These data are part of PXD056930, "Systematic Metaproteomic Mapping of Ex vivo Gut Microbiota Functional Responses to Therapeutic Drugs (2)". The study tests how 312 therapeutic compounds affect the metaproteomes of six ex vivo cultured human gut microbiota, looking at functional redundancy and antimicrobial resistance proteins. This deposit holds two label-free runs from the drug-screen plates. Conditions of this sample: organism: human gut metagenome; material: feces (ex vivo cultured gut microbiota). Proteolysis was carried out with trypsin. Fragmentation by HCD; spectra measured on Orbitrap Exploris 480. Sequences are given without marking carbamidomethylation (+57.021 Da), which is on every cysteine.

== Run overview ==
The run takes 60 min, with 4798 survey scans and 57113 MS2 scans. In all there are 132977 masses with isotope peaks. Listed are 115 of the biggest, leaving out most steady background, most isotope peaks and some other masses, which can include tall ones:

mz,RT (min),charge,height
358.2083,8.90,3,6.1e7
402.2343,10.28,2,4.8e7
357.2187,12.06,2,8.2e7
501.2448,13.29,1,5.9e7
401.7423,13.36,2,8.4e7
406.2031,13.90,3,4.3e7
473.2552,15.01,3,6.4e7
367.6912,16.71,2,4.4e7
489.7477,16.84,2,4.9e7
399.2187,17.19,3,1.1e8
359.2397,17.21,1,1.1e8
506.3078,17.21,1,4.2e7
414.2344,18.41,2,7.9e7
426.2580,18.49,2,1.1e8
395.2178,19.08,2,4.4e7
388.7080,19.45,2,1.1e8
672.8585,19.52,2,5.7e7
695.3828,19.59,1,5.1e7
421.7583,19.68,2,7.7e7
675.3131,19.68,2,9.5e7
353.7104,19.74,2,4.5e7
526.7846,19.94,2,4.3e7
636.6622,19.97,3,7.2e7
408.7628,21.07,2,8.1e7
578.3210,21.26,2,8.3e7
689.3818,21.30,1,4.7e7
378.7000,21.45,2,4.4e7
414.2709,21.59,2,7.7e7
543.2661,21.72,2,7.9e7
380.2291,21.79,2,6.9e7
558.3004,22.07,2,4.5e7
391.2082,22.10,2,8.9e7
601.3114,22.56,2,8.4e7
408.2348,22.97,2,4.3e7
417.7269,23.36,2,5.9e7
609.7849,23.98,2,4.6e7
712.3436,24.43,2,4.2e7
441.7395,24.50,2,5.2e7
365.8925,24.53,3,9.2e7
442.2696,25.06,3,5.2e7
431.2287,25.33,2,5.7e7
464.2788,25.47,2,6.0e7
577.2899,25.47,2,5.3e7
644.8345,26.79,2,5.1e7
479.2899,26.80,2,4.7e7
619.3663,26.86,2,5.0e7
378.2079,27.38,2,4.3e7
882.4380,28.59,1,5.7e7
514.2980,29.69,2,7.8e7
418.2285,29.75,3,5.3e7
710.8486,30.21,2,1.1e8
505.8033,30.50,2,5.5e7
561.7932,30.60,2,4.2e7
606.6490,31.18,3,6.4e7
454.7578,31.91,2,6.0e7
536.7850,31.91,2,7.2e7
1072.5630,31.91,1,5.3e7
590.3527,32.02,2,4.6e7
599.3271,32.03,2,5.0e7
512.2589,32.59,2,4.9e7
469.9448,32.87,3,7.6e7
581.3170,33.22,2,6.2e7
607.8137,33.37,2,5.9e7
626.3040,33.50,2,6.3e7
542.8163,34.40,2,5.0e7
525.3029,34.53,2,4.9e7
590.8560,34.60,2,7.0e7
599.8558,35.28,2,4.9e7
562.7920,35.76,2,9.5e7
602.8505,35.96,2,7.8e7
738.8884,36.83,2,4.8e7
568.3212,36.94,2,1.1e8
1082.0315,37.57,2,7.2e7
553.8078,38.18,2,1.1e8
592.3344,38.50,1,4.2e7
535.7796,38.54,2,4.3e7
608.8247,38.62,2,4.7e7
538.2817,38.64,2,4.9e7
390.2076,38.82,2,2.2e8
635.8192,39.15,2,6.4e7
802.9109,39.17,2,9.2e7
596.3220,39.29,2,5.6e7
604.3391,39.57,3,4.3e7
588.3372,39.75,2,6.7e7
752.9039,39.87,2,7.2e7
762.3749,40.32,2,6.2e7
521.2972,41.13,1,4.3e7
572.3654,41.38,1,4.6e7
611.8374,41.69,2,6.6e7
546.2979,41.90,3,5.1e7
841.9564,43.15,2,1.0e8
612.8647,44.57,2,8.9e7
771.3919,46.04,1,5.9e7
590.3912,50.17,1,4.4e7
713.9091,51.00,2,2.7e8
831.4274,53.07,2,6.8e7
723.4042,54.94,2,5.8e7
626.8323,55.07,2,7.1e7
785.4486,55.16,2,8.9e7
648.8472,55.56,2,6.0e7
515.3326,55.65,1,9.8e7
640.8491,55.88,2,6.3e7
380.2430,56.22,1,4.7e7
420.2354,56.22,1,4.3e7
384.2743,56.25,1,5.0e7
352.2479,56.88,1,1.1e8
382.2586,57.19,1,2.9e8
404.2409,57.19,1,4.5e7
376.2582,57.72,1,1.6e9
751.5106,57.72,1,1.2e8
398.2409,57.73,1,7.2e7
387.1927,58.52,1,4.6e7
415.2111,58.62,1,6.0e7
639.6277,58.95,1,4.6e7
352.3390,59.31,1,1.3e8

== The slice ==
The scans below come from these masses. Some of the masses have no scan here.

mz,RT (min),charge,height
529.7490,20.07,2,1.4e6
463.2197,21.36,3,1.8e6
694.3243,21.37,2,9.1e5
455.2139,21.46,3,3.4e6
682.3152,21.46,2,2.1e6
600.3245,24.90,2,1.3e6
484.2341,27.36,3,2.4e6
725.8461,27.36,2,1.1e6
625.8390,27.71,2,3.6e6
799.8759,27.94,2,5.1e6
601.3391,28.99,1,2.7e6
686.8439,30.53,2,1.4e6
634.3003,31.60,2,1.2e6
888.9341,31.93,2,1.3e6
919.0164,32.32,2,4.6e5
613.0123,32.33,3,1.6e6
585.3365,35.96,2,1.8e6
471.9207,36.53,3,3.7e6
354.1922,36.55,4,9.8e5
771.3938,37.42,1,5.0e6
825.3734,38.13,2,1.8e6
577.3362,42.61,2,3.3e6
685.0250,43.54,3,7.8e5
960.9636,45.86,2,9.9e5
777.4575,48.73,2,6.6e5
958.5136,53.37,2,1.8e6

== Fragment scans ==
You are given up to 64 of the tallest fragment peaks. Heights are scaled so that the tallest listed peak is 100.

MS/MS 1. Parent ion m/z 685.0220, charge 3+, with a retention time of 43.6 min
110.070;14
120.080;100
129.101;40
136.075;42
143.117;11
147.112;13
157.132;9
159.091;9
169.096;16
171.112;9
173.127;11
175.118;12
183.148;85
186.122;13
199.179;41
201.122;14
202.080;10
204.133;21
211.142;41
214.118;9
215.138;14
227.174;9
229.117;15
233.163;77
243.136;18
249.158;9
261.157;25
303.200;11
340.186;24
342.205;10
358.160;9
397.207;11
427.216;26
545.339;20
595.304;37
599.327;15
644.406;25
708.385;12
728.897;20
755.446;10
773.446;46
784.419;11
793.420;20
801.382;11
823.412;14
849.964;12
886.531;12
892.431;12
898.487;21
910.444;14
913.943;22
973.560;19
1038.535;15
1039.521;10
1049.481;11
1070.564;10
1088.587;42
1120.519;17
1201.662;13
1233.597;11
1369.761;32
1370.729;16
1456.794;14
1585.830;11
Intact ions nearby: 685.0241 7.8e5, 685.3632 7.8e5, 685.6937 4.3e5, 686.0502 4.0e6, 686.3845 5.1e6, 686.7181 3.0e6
Peak annotations: 199.179 a2 | 913.943 y16++ | 1120.519 y10 | 110.070 immonium H | 175.118 y1 | 1233.597 y11 | 1049.481 y9 | 227.174 b2
ID: LIDELVHLASEEKDNATR (90%)

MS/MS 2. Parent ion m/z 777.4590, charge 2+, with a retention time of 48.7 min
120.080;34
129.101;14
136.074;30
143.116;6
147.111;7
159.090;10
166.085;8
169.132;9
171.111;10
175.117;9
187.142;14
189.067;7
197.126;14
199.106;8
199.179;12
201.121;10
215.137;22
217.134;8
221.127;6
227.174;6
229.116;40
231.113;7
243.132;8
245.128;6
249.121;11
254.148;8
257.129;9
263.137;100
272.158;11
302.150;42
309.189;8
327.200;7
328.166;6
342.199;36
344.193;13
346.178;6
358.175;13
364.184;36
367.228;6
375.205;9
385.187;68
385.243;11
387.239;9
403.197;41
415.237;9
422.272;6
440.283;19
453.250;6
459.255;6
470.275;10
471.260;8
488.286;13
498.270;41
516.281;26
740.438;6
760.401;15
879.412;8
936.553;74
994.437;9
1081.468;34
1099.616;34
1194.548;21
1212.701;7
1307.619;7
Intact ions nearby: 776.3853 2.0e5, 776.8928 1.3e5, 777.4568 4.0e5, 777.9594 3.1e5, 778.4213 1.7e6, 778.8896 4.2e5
Peak annotations: 936.553 y9 | 229.116 b2 | 342.199 b3 | 1099.616 y10 | 136.074 immonium Y | 201.121 a2 | 175.117 y1 | 1212.701 y11 | 740.438 y7
ID: VELIYPVALNPGLR (80%)

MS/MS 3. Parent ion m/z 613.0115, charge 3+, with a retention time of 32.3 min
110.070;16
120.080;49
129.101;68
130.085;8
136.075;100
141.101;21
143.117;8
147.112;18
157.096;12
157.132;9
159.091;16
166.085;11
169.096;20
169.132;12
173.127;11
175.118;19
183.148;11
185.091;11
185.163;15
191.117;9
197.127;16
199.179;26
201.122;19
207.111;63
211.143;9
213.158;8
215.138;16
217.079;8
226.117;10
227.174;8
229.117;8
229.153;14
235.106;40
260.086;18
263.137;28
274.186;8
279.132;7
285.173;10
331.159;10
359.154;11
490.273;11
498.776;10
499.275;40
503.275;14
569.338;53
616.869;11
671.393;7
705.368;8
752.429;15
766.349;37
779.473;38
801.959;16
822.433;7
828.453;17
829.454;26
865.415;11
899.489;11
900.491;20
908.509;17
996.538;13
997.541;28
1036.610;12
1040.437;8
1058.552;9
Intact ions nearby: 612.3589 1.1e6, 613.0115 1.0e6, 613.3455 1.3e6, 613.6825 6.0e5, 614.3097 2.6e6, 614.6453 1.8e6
Peak annotations: 136.075 immonium Y | 207.111 a2 | 569.338 y5 | 235.106 b2 | 779.473 y7 | 908.509 y8 | 801.959 y15++ | 752.429 y14++ | 1036.610 y9 | 616.869 y11++ | 285.173 y5++ | 1058.552 b10
ID: AYVGVDPVKEPIPVRPT (99%)

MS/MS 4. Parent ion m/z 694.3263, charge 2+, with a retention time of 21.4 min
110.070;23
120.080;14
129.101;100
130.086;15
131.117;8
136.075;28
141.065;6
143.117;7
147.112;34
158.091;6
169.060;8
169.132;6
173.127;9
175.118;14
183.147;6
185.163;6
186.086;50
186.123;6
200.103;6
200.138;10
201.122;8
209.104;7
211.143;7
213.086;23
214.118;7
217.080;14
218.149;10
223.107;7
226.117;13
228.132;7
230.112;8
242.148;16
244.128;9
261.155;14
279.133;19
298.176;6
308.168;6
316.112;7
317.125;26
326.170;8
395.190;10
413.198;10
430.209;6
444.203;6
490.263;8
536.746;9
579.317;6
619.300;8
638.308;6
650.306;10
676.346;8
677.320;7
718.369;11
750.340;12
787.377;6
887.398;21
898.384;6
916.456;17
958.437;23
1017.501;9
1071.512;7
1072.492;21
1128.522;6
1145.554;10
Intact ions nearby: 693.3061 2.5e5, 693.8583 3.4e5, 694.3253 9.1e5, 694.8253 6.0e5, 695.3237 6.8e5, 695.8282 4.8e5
Peak annotations: 129.101 y1-H2O | 186.086 b2 | 147.112 y1 | 317.125 b3 | 958.437 y8 | 110.070 immonium H | 887.398 y7 | 130.086 y1-NH3 | 261.155 y2 | 750.340 y6 | 244.128 y2-NH3 | 619.300 y5 | 490.263 y4 | 169.060 b2-NH3 | 1071.512 y9 | 444.203 y7++ | 158.091 a2 | 430.209 b4 | 898.384 b8 | 638.308 b6
ID: ANMLAHMETQNK (99%)

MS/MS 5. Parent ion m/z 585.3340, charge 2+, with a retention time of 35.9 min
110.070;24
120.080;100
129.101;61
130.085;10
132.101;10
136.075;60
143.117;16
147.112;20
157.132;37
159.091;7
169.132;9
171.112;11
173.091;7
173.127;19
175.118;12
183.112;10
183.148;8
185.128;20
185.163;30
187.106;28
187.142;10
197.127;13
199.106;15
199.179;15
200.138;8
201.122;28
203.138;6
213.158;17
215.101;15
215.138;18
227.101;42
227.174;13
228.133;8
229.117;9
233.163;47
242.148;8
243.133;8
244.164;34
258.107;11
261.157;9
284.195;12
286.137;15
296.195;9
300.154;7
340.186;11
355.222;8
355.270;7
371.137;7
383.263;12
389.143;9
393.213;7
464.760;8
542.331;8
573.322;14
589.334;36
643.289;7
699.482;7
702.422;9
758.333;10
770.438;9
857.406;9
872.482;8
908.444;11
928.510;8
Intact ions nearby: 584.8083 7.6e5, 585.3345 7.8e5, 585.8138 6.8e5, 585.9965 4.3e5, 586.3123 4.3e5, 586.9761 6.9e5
Peak annotations: 589.334 y5 | 201.122 y2-CH4SO | 702.422 y6 | 242.148 b3 | 464.760 y8++ | 928.510 y8 | 393.213 y3
ID: GALPEIPVKVM(ox) (45%)

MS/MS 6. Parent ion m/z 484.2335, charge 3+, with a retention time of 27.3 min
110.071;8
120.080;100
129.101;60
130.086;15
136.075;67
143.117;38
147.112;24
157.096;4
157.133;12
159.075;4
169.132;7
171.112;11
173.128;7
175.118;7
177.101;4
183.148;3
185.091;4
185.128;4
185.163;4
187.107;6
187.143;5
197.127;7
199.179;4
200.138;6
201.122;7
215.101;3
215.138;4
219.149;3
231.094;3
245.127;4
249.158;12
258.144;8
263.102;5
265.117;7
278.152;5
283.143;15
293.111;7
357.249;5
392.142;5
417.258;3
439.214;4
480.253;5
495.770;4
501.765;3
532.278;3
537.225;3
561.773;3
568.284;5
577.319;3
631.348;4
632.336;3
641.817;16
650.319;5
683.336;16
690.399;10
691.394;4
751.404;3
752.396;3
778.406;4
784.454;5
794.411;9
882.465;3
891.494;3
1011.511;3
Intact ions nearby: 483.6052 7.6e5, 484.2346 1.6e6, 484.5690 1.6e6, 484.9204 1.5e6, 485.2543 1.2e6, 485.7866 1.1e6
Peak annotations: 120.080 immonium F | 136.075 immonium Y | 129.101 y1-H2O | 147.112 y1 | 683.336 y5 | 283.143 a2 | 130.086 y1-NH3 | 794.411 y6-NH3 | 258.144 y2-H2O | 265.117 int. YE-CO | 293.111 int. YE | 200.138 int. AK | 245.127 int. PF | 439.214 y3 | 1011.511 y8 | 561.773 y9-H2O++ | 882.465 y7
ID: FYEEAKPFYEK (99%)

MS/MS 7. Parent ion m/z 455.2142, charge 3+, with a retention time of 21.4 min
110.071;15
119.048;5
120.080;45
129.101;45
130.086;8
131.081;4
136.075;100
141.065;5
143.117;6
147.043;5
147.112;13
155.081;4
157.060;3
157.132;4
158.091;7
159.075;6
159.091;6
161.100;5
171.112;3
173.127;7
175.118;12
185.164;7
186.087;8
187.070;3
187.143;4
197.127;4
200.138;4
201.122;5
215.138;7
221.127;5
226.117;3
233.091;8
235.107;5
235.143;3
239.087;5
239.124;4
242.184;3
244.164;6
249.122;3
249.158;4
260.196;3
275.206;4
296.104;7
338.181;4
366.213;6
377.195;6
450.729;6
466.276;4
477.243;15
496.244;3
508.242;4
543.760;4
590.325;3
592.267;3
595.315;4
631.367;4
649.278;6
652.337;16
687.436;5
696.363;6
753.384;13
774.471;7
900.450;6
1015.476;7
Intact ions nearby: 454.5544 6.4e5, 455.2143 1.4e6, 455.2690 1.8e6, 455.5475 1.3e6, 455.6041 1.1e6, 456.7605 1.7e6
Peak annotations: 136.075 immonium Y | 120.080 immonium F | 652.337 y5 | 753.384 y6 | 175.118 y1 | 186.087 int. NA | 158.091 y1-NH3 | 1015.476 y8 | 900.450 y7 | 159.075 int. TG | 377.195 y6++ | 450.729 y7++ | 141.065 int. TG-H2O | 221.127 int. FT-CO | 131.081 int. TG-CO | 508.242 y8++ | 338.181 y2 | 595.315 y4 | 466.276 y3 | 543.760 y9++ | 592.267 y10-NH3++ | 187.070 int. AD | 249.122 int. FT
ID: YNADFTGEKYR (99%)

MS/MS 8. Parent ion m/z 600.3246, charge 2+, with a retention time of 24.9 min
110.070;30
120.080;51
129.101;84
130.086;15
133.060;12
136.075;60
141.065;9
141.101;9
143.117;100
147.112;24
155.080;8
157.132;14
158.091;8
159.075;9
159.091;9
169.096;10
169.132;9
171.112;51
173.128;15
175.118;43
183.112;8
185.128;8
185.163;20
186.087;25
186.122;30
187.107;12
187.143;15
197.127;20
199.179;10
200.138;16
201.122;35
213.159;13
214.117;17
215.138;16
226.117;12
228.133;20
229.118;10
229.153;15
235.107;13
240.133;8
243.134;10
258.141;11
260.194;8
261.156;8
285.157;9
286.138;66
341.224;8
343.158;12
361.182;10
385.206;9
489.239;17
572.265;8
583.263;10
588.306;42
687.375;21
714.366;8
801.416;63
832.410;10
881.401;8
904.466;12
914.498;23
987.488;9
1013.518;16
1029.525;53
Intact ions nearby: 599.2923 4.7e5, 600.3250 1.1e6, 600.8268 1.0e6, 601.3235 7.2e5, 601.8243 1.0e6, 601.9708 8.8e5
Peak annotations: 143.117 a2 | 286.138 b3 | 801.416 y7 | 1029.525 y9 | 171.112 b2 | 175.118 y1 | 588.306 y5 | 914.498 y8 | 687.375 y6 | 489.239 y4 | 343.158 int. DIN | 258.141 a3 | 361.182 y3 | 158.091 y1-NH3
ID: AVDINVVQGER (99%)

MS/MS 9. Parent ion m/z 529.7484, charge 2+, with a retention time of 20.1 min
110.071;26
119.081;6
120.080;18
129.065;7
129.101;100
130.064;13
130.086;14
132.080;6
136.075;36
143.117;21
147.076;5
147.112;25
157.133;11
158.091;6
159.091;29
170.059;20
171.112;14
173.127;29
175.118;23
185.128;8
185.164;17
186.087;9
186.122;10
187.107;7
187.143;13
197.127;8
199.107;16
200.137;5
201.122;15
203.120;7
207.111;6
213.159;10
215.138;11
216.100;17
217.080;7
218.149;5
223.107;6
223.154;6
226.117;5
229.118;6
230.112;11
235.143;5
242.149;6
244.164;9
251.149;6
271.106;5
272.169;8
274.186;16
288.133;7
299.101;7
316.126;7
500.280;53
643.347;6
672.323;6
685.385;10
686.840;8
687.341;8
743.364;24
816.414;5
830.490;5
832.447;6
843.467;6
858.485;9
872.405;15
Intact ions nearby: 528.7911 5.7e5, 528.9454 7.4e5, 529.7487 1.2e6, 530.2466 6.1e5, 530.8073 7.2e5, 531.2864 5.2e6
Peak annotations: 500.280 y4 | 159.091 immonium W | 743.364 y7 | 175.118 y1 | 274.186 y2 | 872.405 y8 | 316.126 b2 | 288.133 a2 | 672.323 y6 | 158.091 y1-NH3
ID: WEAGDPEVR (95%)

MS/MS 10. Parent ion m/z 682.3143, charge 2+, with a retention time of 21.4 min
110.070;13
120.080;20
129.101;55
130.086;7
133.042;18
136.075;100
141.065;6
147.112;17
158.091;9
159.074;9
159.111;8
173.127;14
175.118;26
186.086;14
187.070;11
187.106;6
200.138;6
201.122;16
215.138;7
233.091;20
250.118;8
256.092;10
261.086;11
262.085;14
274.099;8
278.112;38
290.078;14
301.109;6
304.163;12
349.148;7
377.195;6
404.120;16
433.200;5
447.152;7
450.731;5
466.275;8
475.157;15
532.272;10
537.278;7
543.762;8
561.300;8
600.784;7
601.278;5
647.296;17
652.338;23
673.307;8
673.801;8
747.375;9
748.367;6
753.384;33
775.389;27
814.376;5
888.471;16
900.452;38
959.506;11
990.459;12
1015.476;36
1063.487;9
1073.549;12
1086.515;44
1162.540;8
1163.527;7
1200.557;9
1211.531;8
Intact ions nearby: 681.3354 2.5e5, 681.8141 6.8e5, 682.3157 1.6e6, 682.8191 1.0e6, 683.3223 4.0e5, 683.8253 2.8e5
The same neutral mass as scan 7, in a different charge state and at about the same time. Shared peaks include scan 7's y3, y5, y6, y6++, y7, y7++, y8 and y9++.
Peak annotations: 136.075 immonium Y | 1086.515 y9 | 900.452 y7 | 278.112 b2 | 1015.476 y8 | 753.384 y6 | 175.118 y1 | 652.338 y5 | 120.080 immonium F | 186.086 int. NA | 261.086 b2-NH3 | 187.070 int. AD | 1200.557 y10 | 158.091 y1-NH3 | 159.074 int. TG | 250.118 a2 | 543.762 y9++ | 673.307 precursor-H2O++ | 673.801 precursor-NH3++ | 466.275 y3 | 447.152 b4-NH3 | 600.784 y10++ | 349.148 b3 | 377.195 y6++ | 141.065 int. TG-H2O | 450.731 y7++
ID: YNADFTGEKYR (99%)

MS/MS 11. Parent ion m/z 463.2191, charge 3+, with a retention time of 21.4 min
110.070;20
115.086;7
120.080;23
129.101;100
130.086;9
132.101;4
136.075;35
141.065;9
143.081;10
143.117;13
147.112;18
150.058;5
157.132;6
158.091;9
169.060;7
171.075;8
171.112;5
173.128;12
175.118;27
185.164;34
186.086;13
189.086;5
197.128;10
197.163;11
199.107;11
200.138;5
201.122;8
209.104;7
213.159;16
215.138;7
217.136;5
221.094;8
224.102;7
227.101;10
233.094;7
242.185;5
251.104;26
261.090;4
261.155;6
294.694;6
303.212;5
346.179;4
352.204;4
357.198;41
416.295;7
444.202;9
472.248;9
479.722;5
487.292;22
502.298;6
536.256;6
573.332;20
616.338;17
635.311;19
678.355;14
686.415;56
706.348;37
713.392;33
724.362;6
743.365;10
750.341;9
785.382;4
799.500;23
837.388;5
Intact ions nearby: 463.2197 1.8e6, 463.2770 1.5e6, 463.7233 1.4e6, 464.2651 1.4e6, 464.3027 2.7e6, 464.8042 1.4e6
The same neutral mass as scan 4, at another charge and at about the same time. Shared peaks include that scan's b2, y1, y2, y6 and y7++.
Peak annotations: 129.101 y1-H2O | 110.070 immonium H | 147.112 y1 | 186.086 b2 | 158.091 a2 | 472.248 y4-H2O | 130.086 y1-NH3 | 444.202 y7++ | 750.341 y6 | 169.060 b2-NH3 | 261.155 y2 | 479.722 y8++
ID: ANMLAHMETQNK (90%)

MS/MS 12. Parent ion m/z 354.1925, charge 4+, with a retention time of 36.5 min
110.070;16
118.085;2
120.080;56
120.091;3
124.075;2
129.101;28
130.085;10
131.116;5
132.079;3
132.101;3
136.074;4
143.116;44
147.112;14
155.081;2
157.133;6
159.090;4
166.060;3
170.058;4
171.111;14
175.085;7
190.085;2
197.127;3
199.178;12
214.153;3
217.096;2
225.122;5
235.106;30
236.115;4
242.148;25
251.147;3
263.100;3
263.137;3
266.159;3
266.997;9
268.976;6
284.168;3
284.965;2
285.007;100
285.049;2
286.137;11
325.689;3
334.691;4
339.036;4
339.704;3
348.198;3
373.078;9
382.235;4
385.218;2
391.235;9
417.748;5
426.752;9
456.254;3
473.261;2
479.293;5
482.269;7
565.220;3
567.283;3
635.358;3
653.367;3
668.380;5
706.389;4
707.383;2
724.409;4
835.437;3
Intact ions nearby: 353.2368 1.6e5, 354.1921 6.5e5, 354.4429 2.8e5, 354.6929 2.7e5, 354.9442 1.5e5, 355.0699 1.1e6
Peak annotations: 120.080 immonium F | 143.116 a2 | 129.101 y1-H2O | 110.070 immonium H | 171.111 b2 | 147.112 y1 | 286.137 b3 | 130.085 y1-NH3 | 426.752 y7++ | 391.235 y6++ | 482.269 y8-H2O++ | 668.380 y5 | 417.748 y7-H2O++ | 334.691 y5++ | 266.159 y2-H2O | 284.168 y2 | 456.254 int. ALDR | 325.689 y5-H2O++ | 385.218 int. LDR
ID: GLDFEALDRIHK (99%)

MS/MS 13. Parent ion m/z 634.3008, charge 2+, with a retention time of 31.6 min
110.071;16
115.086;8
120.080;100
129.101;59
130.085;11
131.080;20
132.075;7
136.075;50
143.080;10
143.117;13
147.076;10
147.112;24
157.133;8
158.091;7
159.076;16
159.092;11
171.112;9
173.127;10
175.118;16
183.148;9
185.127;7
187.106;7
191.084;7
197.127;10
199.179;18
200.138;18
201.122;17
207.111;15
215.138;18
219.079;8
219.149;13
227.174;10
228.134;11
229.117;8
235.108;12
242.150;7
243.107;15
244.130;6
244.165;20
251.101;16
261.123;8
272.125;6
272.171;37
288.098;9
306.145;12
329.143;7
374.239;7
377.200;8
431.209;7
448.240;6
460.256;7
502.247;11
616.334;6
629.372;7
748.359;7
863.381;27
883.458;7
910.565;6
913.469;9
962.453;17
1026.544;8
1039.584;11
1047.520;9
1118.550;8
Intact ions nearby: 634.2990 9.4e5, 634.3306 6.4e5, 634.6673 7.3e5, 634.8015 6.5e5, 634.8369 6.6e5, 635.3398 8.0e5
Peak annotations: 120.080 immonium F | 129.101 y1-H2O | 863.381 y7 | 147.112 y1 | 131.080 a2 | 962.453 y8 | 159.076 b2 | 306.145 b3 | 159.092 immonium W | 130.085 y1-NH3 | 377.200 y3 | 748.359 y6 | 329.143 int. VDN | 431.209 y4-NH3 | 448.240 y4
ID: SAFVDNWATEK (95%)

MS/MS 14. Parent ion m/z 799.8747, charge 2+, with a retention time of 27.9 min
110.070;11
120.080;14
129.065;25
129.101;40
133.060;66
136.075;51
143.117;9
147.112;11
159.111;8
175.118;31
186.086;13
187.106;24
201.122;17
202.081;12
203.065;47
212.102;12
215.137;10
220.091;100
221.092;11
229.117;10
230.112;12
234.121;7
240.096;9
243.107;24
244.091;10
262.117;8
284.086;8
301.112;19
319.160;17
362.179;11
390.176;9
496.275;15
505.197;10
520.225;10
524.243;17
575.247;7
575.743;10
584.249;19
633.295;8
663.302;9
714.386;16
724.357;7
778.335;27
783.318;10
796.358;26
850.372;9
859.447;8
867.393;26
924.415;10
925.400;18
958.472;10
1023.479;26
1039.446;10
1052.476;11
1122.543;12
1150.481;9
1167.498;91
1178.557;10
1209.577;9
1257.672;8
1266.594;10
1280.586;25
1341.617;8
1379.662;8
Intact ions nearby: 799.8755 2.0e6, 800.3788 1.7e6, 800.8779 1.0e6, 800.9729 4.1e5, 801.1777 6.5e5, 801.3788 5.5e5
Peak annotations: 220.091 y2 | 1167.498 b11 | 133.060 y1 | 136.075 immonium Y | 203.065 y2-NH3 | 867.393 b8 | 796.358 b7 | 1280.586 b12 | 129.065 b2 | 243.107 b3 | 187.106 int. VS | 301.112 int. GQD | 584.249 b11++ | 201.122 int. DI-CO | 319.160 y3 | 120.080 immonium F | 186.086 int. AN | 202.081 y2-H2O | 362.179 a4 | 1052.476 b10 | 221.092 y2 isotope | 229.117 int. DI | 575.743 b11-NH3++ | 924.415 b9 | 505.197 b5 | 244.091 int. QD | 1209.577 y11 | 850.372 b8-NH3 | 390.176 b4 | 1150.481 b11-NH3 | 1379.662 b13 | 633.295 b6 | 262.117 int. NF | 159.111 int. VS-CO | 234.121 int. NF-CO | 575.247 b11-H2O++
ID: GANFDKYAGQDIVSN (99%)

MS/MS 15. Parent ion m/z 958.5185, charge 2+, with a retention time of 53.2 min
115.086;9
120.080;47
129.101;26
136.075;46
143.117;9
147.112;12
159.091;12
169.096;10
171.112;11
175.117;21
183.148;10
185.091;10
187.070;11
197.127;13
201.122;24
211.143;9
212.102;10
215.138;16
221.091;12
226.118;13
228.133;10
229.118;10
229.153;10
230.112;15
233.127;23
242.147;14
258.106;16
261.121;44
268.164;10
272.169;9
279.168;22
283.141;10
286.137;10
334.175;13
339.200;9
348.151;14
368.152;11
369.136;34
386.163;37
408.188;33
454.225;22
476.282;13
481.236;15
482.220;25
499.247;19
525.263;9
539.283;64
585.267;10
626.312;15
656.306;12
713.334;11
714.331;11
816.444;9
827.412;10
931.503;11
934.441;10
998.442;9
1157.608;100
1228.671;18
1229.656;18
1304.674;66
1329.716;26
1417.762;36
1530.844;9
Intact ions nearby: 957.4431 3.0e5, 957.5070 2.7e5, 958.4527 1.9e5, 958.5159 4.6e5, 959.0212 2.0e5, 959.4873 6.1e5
Peak annotations: 1157.608 y10 | 1304.674 y11 | 120.080 immonium F | 386.163 b3 | 1417.762 y12 | 369.136 b3-NH3 | 482.220 b4-NH3 | 454.225 int. PEIN | 175.117 y1 | 499.247 b4 | 258.106 b2 | 481.236 b4-H2O | 230.112 a2 | 476.282 y4 | 931.503 y8 | 368.152 b3-H2O | 1530.844 y13
ID: QEQIIFPEINIDSITR (90%)

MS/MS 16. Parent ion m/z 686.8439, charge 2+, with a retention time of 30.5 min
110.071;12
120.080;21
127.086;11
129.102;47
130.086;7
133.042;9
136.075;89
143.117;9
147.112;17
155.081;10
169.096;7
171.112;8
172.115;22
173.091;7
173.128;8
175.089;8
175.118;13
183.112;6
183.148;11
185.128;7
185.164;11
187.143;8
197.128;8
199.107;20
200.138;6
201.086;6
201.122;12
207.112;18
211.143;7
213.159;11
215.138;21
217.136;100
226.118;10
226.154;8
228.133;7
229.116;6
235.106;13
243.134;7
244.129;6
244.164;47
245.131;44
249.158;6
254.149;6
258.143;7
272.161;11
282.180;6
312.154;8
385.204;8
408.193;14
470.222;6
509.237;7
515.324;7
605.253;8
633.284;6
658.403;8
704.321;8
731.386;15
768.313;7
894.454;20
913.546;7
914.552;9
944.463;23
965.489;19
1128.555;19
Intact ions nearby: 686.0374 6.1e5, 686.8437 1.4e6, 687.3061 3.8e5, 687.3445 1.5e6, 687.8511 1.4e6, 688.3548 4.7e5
Peak annotations: 217.136 a2 | 136.075 immonium Y | 129.102 y1-H2O | 244.164 y2 | 245.131 b2 | 894.454 y8 | 1128.555 y10 | 965.489 y9 | 207.112 int. YA-CO | 147.112 y1 | 731.386 y7 | 408.193 b3 | 235.106 int. YA | 201.122 int. TV | 272.161 int. ATV | 155.081 int. AT-H2O | 197.128 int. VP | 226.154 y2-H2O | 173.128 int. TV-CO | 130.086 y1-NH3 | 173.091 int. AT | 183.112 int. TV-H2O | 254.149 int. ATV-H2O | 201.086 int. EA
ID: MLYAYSEATVPK (99%)

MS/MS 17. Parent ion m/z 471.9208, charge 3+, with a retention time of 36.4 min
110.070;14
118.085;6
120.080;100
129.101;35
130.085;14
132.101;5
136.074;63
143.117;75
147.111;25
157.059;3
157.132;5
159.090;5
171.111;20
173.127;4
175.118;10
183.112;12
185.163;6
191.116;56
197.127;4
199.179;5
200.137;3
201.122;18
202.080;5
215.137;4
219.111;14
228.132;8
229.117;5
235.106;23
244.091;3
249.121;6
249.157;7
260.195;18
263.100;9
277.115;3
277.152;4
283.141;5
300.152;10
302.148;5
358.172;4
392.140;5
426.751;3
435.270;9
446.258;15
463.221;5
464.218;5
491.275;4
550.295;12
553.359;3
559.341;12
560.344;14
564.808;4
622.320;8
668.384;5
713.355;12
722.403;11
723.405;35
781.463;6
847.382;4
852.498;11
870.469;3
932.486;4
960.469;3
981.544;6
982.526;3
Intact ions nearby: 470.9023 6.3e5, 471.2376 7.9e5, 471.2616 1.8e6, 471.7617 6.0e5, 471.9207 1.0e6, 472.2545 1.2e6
The same neutral mass as scan 12, at another charge and at about the same time. Recurring here: scan 12's b2, y1, y5 and y7++.
Peak annotations: 120.080 immonium F | 143.117 a2 | 129.101 y1-H2O | 147.111 y1 | 171.111 b2 | 110.070 immonium H | 130.085 y1-NH3 | 852.498 y7 | 300.152 int. ALD | 622.320 y10++ | 981.544 y8 | 781.463 y6 | 392.140 int. DFE | 668.384 y5 | 491.275 y8++ | 564.808 y9++ | 553.359 y4 | 426.751 y7++
ID: GLDFEALDRIHK (98%)

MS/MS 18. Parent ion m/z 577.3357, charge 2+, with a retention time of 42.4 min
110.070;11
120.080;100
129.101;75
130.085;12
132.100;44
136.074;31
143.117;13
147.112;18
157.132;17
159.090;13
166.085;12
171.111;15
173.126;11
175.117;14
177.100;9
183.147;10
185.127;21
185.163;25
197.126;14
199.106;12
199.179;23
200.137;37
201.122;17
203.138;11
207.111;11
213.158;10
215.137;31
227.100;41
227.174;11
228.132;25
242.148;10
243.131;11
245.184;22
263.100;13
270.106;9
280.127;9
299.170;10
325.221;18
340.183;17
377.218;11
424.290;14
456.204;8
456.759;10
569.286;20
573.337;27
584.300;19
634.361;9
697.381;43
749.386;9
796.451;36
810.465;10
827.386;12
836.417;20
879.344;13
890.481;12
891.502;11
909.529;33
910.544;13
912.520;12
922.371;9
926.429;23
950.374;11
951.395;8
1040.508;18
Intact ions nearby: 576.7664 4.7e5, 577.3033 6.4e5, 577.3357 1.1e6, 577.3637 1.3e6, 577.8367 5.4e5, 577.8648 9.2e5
Peak annotations: 573.337 y5 | 912.520 y8 | 377.218 y3 | 456.759 y8++ | 242.148 b3
ID: GALPEIPVKVM (25%)

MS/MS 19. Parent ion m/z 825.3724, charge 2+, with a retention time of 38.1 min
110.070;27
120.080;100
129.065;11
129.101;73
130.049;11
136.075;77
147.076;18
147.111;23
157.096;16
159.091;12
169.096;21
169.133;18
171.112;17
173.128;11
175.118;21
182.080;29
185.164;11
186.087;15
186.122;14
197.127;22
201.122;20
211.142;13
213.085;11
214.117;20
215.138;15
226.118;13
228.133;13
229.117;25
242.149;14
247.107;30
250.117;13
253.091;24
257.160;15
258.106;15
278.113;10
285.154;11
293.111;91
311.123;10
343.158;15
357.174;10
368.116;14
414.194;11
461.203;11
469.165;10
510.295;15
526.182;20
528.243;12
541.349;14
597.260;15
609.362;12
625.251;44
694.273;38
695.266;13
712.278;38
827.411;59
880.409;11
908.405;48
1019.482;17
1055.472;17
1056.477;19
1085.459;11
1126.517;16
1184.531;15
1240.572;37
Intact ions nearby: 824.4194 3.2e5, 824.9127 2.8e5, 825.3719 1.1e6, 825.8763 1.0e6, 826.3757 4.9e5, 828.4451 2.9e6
Peak annotations: 120.080 immonium F | 293.111 y2-H2O | 136.075 immonium Y | 129.101 int. GV-CO | 908.405 b9 | 625.251 b6 | 712.278 b7 | 694.273 b7-H2O | 1240.572 b13 | 182.080 y1 | 110.070 immonium H | 229.117 int. VE | 253.091 b2 | 197.127 int. PV | 526.182 b5 | 214.117 int. GGV | 201.122 int. VE-CO | 1056.477 b10 isotope | 169.133 int. PV-CO | 1055.472 b10 | 1126.517 b11 | 157.096 int. GV | 343.158 int. GGVE | 597.260 a6 | 186.087 int. AGG | 368.116 b3 | 528.243 b10++ | 880.409 a9 | 129.065 int. AG | 285.154 int. AGGV | 311.123 y2 | 469.165 b4
ID: DHDTGVSPVFAGGVEY (99%)

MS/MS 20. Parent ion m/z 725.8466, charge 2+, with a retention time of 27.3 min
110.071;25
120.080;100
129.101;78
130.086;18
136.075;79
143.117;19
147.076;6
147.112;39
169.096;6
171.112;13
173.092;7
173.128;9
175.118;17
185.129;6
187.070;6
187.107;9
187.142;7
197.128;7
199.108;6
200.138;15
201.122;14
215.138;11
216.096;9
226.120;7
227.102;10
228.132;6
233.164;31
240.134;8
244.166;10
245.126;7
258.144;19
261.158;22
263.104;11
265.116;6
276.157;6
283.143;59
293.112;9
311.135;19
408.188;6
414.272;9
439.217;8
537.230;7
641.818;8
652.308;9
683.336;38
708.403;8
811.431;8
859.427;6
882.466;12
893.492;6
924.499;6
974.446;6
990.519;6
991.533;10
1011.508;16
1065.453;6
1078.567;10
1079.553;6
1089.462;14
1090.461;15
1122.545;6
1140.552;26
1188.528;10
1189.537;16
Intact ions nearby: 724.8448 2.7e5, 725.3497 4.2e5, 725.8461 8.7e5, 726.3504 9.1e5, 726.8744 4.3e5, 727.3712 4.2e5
The same neutral mass as scan 6, at another charge and at about the same time. The peaks in common include that scan's y1, y3, y5, y7 and y8.
Peak annotations: 120.080 immonium F | 136.075 immonium Y | 129.101 y1-H2O | 283.143 a2 | 147.112 y1 | 683.336 y5 | 1140.552 y9 | 258.144 y2-H2O | 311.135 b2 | 130.086 y1-NH3 | 1011.508 y8 | 200.138 int. AK | 882.466 y7 | 293.112 int. YE | 652.308 y10++ | 439.217 y3 | 811.431 y6 | 537.230 int. PFYE | 245.126 int. PF | 265.116 int. YE-CO | 1122.545 y9-H2O | 408.188 int. PFY | 276.157 y2
ID: FYEEAKPFYEK (99%)

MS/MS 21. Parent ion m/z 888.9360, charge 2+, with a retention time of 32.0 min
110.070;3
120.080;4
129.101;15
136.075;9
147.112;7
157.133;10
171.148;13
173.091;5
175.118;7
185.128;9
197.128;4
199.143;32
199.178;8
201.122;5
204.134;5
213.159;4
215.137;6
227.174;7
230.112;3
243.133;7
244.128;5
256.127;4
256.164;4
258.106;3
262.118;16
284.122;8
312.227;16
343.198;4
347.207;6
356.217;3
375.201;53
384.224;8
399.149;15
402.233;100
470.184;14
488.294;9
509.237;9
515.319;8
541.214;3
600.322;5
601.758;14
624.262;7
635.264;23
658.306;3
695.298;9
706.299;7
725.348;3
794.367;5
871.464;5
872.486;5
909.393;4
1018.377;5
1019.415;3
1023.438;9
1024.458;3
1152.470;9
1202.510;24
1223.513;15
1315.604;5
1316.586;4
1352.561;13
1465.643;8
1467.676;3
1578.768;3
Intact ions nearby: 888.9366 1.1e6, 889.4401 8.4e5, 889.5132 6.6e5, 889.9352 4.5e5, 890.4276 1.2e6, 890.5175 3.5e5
Peak annotations: 199.143 b2 | 312.227 b3 | 129.101 y1-H2O | 1223.513 y11 | 171.148 a2 | 1352.561 y12 | 695.298 y6 | 1023.438 y9 | 509.237 y4 | 1152.470 y10 | 1465.643 y13 | 624.262 y5 | 147.112 y1 | 794.367 y7 | 909.393 y8 | 356.217 int. ILE
ID: VVILEAENDVADCTTK (99%)

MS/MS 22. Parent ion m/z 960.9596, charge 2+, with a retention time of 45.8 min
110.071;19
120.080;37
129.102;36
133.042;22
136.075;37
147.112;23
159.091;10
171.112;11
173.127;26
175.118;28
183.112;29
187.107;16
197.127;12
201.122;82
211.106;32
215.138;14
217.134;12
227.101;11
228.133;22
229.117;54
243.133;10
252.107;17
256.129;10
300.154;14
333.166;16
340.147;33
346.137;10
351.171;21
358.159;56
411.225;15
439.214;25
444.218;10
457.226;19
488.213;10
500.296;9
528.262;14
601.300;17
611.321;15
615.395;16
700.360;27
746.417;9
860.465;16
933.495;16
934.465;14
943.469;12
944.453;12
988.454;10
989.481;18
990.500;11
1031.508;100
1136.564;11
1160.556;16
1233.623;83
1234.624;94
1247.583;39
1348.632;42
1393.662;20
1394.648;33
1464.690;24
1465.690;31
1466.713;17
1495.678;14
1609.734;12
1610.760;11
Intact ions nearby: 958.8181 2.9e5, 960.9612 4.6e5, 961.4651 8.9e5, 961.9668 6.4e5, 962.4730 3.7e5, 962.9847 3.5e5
Peak annotations: 1234.624 y11 isotope | 1233.623 y11 | 201.122 a2 | 358.159 b3 | 229.117 b2 | 120.080 immonium F | 129.102 y1-H2O | 340.147 b3-H2O | 211.106 b2-H2O | 1465.690 y13 isotope | 439.214 b4-H2O | 1464.690 y13 | 147.112 y1 | 133.042 immonium C(cam) | 1393.662 y12 | 457.226 b4 | 860.465 y8 | 528.262 b5 | 300.154 int. EVA | 1136.564 y10 | 488.213 int. PFEN | 746.417 y7
ID: EVEVACPFENMGAQLVK (99%)

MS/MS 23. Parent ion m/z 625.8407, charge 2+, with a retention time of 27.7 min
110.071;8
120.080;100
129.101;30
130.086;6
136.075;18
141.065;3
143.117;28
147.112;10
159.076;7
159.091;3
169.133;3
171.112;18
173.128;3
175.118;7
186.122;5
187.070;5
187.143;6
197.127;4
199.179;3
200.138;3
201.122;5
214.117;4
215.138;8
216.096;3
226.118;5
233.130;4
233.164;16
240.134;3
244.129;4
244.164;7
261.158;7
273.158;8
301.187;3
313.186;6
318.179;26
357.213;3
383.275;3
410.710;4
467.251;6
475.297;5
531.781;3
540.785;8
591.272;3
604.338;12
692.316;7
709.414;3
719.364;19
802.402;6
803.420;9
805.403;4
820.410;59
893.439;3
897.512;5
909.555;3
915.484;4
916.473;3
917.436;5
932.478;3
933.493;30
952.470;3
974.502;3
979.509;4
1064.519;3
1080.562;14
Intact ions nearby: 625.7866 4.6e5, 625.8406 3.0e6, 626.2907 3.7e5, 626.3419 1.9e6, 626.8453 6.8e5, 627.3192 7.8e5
Peak annotations: 120.080 immonium F | 820.410 y7 | 933.493 y8 | 129.101 y1-H2O | 143.117 a2 | 318.179 b3 | 719.364 y6 | 171.112 b2 | 233.164 int. IF-CO | 1080.562 y9 | 604.338 y5 | 147.112 y1 | 540.785 y9++ | 215.138 int. LT | 261.158 int. IF | 802.402 y7-H2O | 467.251 y8++ | 130.086 y1-NH3 | 187.143 int. LT-CO | 475.297 y4 | 197.127 int. LT-H2O | 410.710 y7++ | 915.484 y8-H2O | 531.781 y9-H2O++ | 916.473 y8-NH3
ID: GIFLTDETARK (50%) / GLFLTDETARK (50%)
The I/L forms fit the peaks equally well.

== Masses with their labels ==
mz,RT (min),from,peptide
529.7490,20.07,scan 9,WEAGDPEVR
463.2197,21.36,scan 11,ANMLAHMETQNK
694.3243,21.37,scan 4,ANMLAHMETQNK
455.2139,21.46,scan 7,YNADFTGEKYR
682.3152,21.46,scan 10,YNADFTGEKYR
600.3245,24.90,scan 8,AVDINVVQGER
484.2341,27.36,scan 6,FYEEAKPFYEK
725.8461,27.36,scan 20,FYEEAKPFYEK
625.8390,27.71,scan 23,GIFLTDETARK (I or L uncertain)
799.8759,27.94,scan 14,GANFDKYAGQDIVSN
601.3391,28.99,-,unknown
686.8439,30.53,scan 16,MLYAYSEATVPK
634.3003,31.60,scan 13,SAFVDNWATEK
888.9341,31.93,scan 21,VVILEAENDVADCTTK
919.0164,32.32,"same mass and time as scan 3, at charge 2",AYVGVDPVKEPIPVRPT
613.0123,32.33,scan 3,AYVGVDPVKEPIPVRPT
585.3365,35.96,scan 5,GALPEIPVKVM(ox) (only a guess)
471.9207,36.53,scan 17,GLDFEALDRIHK
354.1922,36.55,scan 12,GLDFEALDRIHK
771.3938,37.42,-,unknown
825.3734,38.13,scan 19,DHDTGVSPVFAGGVEY
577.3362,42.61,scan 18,GALPEIPVKVM (only a guess)
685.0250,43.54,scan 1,LIDELVHLASEEKDNATR
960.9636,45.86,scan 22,EVEVACPFENMGAQLVK
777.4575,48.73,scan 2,VELIYPVALNPGLR (uncertain)
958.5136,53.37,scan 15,QEQIIFPEINIDSITR